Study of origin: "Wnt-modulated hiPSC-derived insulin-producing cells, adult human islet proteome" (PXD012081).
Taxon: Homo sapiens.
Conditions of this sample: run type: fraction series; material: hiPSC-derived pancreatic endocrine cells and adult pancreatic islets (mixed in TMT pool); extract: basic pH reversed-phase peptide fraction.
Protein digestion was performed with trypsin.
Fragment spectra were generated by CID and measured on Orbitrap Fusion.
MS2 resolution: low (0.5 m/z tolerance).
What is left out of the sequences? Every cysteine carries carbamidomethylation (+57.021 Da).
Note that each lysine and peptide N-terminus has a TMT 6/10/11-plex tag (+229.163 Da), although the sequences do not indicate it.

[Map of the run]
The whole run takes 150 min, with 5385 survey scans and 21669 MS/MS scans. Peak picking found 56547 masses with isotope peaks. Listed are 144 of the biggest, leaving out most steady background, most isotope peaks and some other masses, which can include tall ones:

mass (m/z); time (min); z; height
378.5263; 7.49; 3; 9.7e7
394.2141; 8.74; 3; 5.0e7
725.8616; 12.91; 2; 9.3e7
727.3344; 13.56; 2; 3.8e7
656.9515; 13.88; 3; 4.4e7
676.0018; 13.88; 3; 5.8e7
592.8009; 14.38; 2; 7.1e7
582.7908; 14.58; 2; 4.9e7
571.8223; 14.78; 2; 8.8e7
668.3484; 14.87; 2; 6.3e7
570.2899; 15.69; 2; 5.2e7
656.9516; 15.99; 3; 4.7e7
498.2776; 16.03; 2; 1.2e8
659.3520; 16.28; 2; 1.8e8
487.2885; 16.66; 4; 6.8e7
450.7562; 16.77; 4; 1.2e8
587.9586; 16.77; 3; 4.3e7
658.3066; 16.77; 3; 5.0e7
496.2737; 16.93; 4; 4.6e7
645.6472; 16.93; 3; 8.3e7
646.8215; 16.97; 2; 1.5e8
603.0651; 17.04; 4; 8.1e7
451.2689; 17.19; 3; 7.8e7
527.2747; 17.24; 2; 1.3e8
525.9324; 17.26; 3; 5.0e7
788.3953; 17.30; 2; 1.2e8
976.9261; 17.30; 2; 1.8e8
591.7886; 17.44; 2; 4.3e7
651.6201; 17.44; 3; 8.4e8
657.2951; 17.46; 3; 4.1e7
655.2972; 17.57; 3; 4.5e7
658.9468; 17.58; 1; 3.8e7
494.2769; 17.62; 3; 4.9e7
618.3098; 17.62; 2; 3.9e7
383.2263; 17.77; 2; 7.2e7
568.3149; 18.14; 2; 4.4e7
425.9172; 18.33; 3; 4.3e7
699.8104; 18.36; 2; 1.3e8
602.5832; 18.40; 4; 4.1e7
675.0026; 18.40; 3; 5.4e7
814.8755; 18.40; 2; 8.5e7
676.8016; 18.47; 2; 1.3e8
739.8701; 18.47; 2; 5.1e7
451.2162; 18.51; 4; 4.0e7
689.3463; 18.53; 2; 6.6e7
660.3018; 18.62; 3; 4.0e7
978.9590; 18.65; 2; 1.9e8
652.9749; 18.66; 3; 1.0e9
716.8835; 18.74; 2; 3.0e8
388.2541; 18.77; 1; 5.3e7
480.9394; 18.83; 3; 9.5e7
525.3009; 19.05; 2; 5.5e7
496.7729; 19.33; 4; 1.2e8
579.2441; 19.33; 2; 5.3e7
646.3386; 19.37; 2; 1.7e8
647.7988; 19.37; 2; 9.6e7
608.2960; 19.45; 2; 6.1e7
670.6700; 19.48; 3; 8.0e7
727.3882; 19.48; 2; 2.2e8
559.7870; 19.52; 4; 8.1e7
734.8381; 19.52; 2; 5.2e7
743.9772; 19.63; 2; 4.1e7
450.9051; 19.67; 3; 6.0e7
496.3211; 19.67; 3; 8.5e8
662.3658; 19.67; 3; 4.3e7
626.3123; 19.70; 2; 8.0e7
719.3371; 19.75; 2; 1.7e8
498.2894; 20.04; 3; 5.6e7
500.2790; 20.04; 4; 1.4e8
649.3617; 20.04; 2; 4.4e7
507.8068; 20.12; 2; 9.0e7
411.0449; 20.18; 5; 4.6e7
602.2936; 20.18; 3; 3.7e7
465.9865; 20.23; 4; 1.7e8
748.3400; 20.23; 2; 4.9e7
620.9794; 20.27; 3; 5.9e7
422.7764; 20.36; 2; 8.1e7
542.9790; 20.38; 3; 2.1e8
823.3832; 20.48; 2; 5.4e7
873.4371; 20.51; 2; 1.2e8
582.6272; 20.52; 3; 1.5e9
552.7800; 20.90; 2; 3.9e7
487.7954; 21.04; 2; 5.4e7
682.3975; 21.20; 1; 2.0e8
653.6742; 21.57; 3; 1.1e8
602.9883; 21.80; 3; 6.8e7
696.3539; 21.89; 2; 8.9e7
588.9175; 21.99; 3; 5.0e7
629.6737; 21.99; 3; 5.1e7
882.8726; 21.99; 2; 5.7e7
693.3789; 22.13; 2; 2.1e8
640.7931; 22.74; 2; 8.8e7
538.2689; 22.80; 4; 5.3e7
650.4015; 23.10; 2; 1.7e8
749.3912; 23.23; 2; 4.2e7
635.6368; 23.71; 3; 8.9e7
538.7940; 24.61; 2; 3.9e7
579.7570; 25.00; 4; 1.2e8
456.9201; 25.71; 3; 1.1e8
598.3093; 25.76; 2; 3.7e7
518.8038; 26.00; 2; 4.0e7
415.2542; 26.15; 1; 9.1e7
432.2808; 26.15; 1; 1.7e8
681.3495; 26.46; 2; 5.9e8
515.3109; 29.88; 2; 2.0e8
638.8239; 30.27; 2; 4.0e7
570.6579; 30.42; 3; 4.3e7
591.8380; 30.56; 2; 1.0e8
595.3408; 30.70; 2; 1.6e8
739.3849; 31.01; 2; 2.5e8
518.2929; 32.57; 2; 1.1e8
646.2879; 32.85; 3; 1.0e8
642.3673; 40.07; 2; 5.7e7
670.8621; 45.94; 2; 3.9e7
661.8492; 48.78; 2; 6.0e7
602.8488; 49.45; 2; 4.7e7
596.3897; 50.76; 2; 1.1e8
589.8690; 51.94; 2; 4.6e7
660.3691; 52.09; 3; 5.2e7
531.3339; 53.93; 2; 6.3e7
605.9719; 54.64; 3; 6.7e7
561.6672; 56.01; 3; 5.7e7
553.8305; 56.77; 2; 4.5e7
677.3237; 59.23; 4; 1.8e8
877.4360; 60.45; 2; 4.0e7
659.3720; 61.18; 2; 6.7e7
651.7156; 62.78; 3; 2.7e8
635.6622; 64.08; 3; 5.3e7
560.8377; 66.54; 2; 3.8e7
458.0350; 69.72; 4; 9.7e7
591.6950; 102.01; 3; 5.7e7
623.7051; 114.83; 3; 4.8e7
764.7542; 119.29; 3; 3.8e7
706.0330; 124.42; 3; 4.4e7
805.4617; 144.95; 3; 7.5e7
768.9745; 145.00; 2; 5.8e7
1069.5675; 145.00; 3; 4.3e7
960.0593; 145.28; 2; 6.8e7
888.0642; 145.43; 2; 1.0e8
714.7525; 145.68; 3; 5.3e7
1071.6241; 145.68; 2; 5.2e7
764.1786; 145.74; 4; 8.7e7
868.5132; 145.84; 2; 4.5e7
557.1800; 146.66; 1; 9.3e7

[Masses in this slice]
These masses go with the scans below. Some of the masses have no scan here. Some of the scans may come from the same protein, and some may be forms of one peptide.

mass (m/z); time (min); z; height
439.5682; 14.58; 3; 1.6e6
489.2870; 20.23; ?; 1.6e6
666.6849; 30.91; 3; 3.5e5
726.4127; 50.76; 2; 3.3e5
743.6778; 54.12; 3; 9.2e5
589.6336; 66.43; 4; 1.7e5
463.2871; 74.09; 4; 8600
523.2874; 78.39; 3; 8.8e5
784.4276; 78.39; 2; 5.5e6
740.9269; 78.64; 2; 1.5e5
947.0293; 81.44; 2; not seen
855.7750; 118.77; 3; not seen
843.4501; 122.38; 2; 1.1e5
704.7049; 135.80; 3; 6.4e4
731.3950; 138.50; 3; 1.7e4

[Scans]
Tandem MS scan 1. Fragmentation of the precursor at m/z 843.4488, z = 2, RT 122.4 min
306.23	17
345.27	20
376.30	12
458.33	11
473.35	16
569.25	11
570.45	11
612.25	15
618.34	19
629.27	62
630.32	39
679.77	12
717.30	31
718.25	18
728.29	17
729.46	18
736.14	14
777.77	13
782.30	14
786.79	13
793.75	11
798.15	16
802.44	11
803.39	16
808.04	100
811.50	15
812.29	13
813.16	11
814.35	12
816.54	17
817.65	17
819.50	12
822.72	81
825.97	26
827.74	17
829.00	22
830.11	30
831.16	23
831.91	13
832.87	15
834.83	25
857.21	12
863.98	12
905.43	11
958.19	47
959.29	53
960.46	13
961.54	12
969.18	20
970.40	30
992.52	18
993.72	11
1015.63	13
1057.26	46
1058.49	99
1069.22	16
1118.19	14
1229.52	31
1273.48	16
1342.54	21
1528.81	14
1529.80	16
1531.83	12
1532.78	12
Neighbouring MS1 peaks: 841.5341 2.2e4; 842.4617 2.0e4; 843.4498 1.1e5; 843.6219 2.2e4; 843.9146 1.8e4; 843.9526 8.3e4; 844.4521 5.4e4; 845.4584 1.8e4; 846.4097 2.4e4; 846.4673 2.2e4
Potential peptides:
- DICVIQVPPEMR (confidence 99%)
Protein: Mitochondrial assembly of ribosomal large subunit protein 1 (MALSU1, Q96EH3)
Interpreted peaks: 629.27 y5+, 728.29 y6+ +V, 969.18 y8+ +IQ, 458.33 b2+ +DI, 618.34 b3+ +C, 717.30 b4+ +V, 830.11 b5+ +I, 958.19 b6+ +Q, 1057.26 b7+ +V, 718.25 b4+ M+1

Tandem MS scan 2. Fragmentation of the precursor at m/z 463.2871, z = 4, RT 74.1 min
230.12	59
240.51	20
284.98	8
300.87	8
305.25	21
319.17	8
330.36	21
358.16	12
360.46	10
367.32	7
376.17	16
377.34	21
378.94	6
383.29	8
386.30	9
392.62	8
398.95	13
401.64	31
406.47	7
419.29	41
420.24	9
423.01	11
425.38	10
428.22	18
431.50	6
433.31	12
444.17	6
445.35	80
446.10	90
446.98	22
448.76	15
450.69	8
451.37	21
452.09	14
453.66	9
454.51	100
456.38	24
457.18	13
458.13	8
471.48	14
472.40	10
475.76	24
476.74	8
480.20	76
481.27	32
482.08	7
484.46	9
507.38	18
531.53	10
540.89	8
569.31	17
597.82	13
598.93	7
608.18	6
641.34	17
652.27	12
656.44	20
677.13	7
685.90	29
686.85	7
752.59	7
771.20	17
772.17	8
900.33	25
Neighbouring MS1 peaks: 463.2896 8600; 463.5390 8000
Potential peptides:
- LILSDELKPAHR (confidence 99%)
Protein: Phosphatidylinositol 4-kinase beta (PI4KB, Q9UBF8)
Interpreted peaks: 383.29 y3+ +AHR, 480.20 y4+ +P, 419.29 y5++ +K, 475.76 y6++ +L, 597.82 y8++ +DE, 641.34 y9++ +S, 456.38 b2+ +LI, 569.31 b3+ +L, 656.44 b4+ +S, 900.33 b6+ +DE, 450.69 b6++, 507.38 b7++ +L, 685.90 b8++ +K, 428.22 a2+ or y9+++, 481.27 y4+ M+1

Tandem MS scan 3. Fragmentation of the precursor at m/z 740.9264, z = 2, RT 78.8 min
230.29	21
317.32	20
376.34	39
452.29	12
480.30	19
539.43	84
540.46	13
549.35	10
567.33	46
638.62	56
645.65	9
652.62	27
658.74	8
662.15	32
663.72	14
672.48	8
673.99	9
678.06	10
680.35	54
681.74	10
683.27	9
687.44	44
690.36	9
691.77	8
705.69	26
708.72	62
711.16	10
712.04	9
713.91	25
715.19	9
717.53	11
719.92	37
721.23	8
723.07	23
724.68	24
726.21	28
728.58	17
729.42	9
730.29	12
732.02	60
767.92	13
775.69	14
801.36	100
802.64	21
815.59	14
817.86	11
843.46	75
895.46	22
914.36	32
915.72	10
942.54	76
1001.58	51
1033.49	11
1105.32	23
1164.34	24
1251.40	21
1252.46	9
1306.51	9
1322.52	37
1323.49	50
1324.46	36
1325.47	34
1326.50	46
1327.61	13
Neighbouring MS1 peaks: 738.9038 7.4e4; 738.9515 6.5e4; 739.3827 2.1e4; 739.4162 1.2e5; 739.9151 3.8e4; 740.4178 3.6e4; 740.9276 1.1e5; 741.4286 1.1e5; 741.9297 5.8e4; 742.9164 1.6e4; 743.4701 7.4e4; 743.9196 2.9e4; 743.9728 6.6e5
Potential peptides:
- SYSIYVYK (confidence 99%)
Protein: Histone H2B type 1-J (H2BC11, P06899) (or a close relative)
Interpreted peaks: 376.34 y1+ +K, 539.43 y2+ +Y, 638.62 y3+ +V, 801.36 y4+ +Y, 1001.58 y6+ +SI, 317.32 b1+ +S, 480.30 b2+ +Y, 567.33 b3+ +S, 680.35 b4+ +I, 843.46 b5+ +Y, 942.54 b6+ +V, 549.35 b3-H2O+, 452.29 a2+, 732.02 precursor-H2O++, 540.46 y2+ M+1

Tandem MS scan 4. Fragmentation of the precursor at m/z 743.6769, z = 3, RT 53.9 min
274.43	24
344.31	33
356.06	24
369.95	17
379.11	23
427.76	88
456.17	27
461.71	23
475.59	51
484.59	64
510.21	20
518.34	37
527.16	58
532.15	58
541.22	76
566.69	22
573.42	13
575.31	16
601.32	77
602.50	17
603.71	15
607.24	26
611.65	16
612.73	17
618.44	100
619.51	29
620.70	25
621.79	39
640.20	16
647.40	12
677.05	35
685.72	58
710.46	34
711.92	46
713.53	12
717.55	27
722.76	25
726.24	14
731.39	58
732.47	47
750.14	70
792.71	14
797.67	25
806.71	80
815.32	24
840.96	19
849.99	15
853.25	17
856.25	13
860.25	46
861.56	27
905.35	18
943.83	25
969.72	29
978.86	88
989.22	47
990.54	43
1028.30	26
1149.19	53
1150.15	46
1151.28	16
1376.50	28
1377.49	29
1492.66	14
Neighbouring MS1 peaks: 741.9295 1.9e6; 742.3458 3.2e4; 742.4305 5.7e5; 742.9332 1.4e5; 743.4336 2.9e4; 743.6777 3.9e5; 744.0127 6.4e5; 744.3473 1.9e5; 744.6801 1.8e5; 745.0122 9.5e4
Potential peptides:
- NPCHN(deam)GGLCEEISQEVR (confidence 95%)
Protein: Lactadherin (MFGE8, Q08431)
Interpreted peaks: 618.44 y5+, 731.39 y6+ +I, 860.25 y7+ +E, 575.31 y9++ +CE, 1376.50 y12+ +GGL, 815.32 y14++ +HN(deam), 943.83 y16++ +PC, 344.31 b1+ +N, 601.32 b3+ +PC, 369.95 b4++ +H, 853.25 b5+ +N(deam), 456.17 b6++ +G, 484.59 b7++ +G, 541.22 b8++ +L, 685.72 b10++ +CE, 750.14 b11++ +E, 806.71 b12++ +I, 849.99 b13++ +S, 978.86 b15++ +QE, 1028.30 b16++ +V, 840.96 b13-H2O++, 573.42 a3+, 602.50 b3+ M+1, 619.51 y5+ M+1, 1377.49 y12+ M+1

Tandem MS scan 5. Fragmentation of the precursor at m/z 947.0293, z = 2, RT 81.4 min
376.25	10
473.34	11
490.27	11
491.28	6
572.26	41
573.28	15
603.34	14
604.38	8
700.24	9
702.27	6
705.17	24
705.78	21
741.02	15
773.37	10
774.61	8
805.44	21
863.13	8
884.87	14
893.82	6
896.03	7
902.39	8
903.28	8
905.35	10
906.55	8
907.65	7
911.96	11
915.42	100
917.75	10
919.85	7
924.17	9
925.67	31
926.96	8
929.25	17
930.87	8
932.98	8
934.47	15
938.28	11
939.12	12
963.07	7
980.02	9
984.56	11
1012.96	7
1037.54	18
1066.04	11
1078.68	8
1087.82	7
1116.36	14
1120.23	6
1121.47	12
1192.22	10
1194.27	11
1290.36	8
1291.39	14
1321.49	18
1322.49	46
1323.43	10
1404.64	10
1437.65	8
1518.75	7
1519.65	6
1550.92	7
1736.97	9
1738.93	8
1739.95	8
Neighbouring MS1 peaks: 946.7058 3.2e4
Potential peptides:
- NLDGAYQEAVINK (confidence 99%)
Protein: AT-rich interactive domain-containing protein 4B (ARID4B, Q4LE39)
Interpreted peaks: 376.25 y1+ +K, 490.27 y2+ +N, 603.34 y3+ +I, 702.27 y4+ +V, 773.37 y5+ +A, 902.39 y6+ +E, 1321.49 y10+, 572.26 b3+ +NLD, 700.24 b5+ +GA, 1290.36 b10+, 473.34 y2-NH3+, 938.28 precursor-H2O++, 573.28 b3+ M+1

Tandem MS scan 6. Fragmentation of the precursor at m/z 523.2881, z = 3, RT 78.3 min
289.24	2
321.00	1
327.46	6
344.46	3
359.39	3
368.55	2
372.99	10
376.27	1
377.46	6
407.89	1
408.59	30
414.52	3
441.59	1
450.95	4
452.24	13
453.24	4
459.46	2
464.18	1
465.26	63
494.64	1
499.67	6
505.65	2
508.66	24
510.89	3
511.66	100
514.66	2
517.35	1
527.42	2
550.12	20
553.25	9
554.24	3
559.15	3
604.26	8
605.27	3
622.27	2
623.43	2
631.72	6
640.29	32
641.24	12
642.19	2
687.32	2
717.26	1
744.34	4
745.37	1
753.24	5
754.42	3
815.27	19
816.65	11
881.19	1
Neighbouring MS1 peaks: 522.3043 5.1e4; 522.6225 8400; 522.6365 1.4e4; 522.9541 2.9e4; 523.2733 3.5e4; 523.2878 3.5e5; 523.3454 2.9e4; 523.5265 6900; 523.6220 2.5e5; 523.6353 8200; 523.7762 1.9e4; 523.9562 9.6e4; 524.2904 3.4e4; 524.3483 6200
Potential peptides:
- IAICGAISTYNR (confidence 99%)
Protein: Prostaglandin reductase 1 (PTGR1, Q14914)
Interpreted peaks: 289.24 y2+ +NR, 452.24 y3+ +Y, 553.25 y4+ +T, 640.29 y5+ +S, 753.24 y6+ +I, 744.34 b5+, 815.27 b6+ +A, 408.59 b6++, 465.26 b7++ +I, 508.66 b8++ +S, 453.24 y3+ M+1, 554.24 y4+ M+1, 641.24 y5+ M+1, 745.37 b5+ M+1, 754.42 y6+ M+1

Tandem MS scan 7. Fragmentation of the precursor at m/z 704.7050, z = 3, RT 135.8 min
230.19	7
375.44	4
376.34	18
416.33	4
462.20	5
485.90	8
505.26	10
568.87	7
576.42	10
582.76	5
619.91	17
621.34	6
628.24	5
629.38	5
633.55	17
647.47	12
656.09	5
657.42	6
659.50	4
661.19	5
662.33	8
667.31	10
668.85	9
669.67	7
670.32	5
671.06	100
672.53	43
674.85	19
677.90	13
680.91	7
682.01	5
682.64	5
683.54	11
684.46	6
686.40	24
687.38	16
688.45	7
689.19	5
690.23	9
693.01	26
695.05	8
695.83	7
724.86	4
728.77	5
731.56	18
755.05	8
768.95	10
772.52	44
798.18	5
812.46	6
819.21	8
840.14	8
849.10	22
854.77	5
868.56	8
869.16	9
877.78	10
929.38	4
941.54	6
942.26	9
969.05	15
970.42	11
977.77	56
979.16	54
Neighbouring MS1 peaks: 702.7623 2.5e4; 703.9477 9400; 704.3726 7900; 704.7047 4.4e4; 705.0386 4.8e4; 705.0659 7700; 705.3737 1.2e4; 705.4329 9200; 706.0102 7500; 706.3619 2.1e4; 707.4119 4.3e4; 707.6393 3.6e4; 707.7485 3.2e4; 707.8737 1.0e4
Potential peptides:
- WLQDLQEENESLK plus a sodium ion in place of a proton (+21.982 Da), site not determined (confidence 90%)
Protein: Kinectin (KTN1, Q86UP2)
Interpreted peaks: 376.34 y1+ +K, 576.42 y3+ +SL, 970.42 y6+ +ENE(na), 485.90 y6++, 671.06 y9++ +LQE, 849.10 y12++ +LQD, 416.33 b1+ +W, 657.42 b3+ +LQ, 772.52 b4+ +D, 768.95 b10++, 812.46 b11++ +S, 869.16 b12++ +L, 840.14 y12-H2O++, 868.56 b5-NH3+

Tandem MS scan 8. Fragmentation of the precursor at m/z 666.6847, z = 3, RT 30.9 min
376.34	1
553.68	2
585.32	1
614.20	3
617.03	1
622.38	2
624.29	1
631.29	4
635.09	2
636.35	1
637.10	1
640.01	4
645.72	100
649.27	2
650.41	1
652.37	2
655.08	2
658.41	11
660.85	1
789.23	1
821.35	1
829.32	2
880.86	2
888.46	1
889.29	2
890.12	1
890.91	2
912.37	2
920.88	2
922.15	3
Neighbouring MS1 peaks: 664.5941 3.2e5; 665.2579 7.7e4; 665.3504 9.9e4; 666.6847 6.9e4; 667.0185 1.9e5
Potential peptides:
- QLTQEMM(ox)TEKER (confidence 45%)
- QLTQEM(ox)MTEKER (confidence 45%)
Protein: Kinectin (KTN1, Q86UP2)
Interpreted peaks, taking the likeliest candidate: -

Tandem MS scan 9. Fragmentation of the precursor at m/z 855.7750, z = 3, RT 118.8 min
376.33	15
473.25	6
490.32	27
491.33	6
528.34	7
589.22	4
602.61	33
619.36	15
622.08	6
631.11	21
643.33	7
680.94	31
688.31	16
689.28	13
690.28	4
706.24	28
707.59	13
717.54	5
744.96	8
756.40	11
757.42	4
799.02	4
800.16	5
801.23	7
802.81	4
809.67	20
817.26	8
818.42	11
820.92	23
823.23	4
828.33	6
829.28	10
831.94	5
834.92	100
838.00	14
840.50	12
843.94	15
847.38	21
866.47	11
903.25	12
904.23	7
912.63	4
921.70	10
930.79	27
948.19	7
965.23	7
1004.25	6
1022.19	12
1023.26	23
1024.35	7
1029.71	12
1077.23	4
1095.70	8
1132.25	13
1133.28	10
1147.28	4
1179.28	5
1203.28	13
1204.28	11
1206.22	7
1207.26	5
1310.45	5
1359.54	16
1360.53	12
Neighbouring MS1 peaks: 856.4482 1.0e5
Potential peptides:
- NIADLM(ox)TQAGVEELESENK (confidence 99%)
Protein: Heat shock factor-binding protein 1 (HSBP1, O75506)
Interpreted peaks: 376.33 y1+ +K, 490.32 y2+ +N, 619.36 y3+ +E, 706.24 y4+ +S, 948.19 y6+ +LE, 1077.23 y7+ +E, 717.54 y11++, 831.94 y13++ +TQ, 528.34 b3+ +NIA, 643.33 b4+ +D, 756.40 b5+ +L, 903.25 b6+ +M(ox), 1004.25 b7+ +T, 1132.25 b8+ +Q, 602.61 b9++ +A, 631.11 b10++ +G, 1359.54 b11+ +V, 744.96 b12++ +E, 809.67 b13++ +E, 930.79 b15++ +LE, 688.31 y4-H2O+, 817.26 y5-H2O+, 491.33 y2+ M+1, 757.42 b5+ M+1, 904.23 b6+ M+1, 1133.28 b8+ M+1, 1360.53 b11+ M+1

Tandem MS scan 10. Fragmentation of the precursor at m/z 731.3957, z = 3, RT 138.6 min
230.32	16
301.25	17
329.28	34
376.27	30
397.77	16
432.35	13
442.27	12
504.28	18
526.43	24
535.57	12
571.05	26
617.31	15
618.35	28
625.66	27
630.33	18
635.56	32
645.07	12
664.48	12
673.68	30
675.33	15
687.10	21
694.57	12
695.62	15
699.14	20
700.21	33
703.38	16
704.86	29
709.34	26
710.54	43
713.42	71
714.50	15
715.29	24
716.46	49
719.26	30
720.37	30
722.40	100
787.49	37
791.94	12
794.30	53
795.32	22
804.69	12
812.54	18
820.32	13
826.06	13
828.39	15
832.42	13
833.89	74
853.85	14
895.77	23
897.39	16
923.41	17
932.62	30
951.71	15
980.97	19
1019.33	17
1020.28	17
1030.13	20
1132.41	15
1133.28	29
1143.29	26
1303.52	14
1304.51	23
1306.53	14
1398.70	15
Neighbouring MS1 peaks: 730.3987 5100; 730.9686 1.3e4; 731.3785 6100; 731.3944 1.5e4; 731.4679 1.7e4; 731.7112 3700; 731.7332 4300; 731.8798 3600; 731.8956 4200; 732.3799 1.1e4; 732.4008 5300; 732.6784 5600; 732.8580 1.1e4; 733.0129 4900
Potential peptides:
- LLEAVAATAAEEPPEAAPGR (confidence 90%)
Protein: SH2B adapter protein 2 (SH2B2, O14492)
Interpreted peaks: 329.28 y3+ +PGR, 794.30 y8+, 397.77 y8++, 923.41 y9+ +E, 719.26 y15++, 804.69 y17++ +AV, 571.05 b10++, 635.56 b11++ +E, 1398.70 b12+ +E, 700.21 b12++, 932.62 b17++, 980.97 b18++ +P, 710.54 y15-H2O++, 897.39 b7+ or b16++, 795.32 y8+ M+1

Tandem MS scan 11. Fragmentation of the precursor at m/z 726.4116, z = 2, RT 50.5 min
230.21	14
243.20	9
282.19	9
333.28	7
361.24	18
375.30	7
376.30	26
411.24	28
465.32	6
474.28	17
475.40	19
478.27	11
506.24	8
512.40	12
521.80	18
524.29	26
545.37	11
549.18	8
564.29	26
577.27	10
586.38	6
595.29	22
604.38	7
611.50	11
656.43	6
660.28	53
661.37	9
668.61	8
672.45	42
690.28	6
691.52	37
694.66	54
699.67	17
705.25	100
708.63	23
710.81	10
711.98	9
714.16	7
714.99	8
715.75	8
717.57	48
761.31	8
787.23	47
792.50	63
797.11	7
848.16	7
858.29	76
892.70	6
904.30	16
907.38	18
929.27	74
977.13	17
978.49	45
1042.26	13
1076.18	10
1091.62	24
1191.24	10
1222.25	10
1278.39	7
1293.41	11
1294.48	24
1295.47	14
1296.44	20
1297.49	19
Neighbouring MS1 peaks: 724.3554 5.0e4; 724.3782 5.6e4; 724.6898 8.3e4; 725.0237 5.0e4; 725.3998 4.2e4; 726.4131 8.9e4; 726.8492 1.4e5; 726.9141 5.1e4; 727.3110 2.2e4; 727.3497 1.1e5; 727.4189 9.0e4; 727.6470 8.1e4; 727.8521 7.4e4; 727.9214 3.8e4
Potential peptides:
- MIADTSEVK (confidence 99%)
Protein: Protein mab-21-like 2 (MAB21L2, Q9Y586)
Interpreted peaks: 376.30 y1+ +K, 475.40 y2+ +V, 604.38 y3+ +E, 691.52 y4+ +S, 792.50 y5+ +T, 907.38 y6+ +D, 978.49 y7+ +A, 1091.62 y8+ +I, 361.24 b1+ +M, 474.28 b2+ +I, 545.37 b3+ +A, 660.28 b4+ +D, 761.31 b5+ +T, 586.38 y3-H2O+, 333.28 a1+, 717.57 precursor-H2O++, 661.37 b4+ M+1

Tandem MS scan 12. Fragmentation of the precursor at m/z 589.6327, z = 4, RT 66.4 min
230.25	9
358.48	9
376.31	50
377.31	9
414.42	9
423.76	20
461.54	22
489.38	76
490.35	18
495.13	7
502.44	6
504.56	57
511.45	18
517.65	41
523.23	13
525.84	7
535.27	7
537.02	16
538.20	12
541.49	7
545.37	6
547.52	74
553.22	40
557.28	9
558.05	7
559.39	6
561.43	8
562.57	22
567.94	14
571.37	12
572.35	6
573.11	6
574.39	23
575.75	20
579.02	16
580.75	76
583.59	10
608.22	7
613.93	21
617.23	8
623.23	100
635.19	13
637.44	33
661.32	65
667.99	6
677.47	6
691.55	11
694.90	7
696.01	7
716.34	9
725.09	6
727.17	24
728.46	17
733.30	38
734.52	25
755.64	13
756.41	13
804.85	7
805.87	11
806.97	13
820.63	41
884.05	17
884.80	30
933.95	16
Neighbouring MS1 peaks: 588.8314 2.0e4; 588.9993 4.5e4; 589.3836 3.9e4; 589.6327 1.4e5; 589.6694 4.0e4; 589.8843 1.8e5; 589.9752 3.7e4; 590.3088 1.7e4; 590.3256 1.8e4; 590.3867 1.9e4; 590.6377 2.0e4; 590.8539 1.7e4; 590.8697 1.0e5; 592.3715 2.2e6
Potential peptides:
- KQKPVLEEQVIK (confidence 98%)
Protein: Kinectin (KTN1, Q86UP2)
Interpreted peaks: 376.31 y1+ +K, 489.38 y2+ +I, 716.34 y4+ +QV, 537.02 b3++ +KQK, 635.19 b5++ +PV, 691.55 b6++ +L, 461.54 b6+++, 756.41 b7++ +E, 504.56 b7+++, 820.63 b8++ +E, 547.52 b8+++, 933.95 b10++ +QV, 623.23 b10+++, 571.37 y3-NH3+, 559.39 a1+, 377.31 y1+ M+1, 490.35 y2+ M+1, 572.35 y3-NH3+ M+1

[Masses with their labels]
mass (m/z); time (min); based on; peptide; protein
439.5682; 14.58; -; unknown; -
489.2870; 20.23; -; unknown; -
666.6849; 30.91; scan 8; QLTQEMM(ox)TEKER (site uncertain); KTN1
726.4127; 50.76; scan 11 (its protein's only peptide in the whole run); MIADTSEVK; MAB21L2 (rests on one peptide)
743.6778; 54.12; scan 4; NPCHN(deam)GGLCEEISQEVR; MFGE8
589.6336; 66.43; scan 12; KQKPVLEEQVIK; KTN1
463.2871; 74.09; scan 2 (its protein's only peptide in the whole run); LILSDELKPAHR; PI4KB (rests on one peptide)
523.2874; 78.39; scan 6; IAICGAISTYNR; PTGR1
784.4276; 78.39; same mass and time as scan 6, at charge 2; IAICGAISTYNR; PTGR1
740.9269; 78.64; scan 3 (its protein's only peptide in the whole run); SYSIYVYK; H2BC11 (or a close relative) (rests on one peptide)
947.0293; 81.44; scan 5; NLDGAYQEAVINK; ARID4B
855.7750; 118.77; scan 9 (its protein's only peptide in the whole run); NIADLM(ox)TQAGVEELESENK; HSBP1 (rests on one peptide)
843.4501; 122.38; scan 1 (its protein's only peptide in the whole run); DICVIQVPPEMR; MALSU1 (rests on one peptide)
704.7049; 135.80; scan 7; WLQDLQEENESLK with a sodium ion in place of a proton (+21.982 Da); the site is not settled; KTN1
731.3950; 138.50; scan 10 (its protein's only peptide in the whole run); LLEAVAATAAEEPPEAAPGR; SH2B2 (rests on one peptide)

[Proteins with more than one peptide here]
- Scans 7, 8 and 12: 3 peptides of Kinectin (KTN1, Q86UP2). These scans cover residues 120-131, 357-368 and 896-908 of its 1357 residues.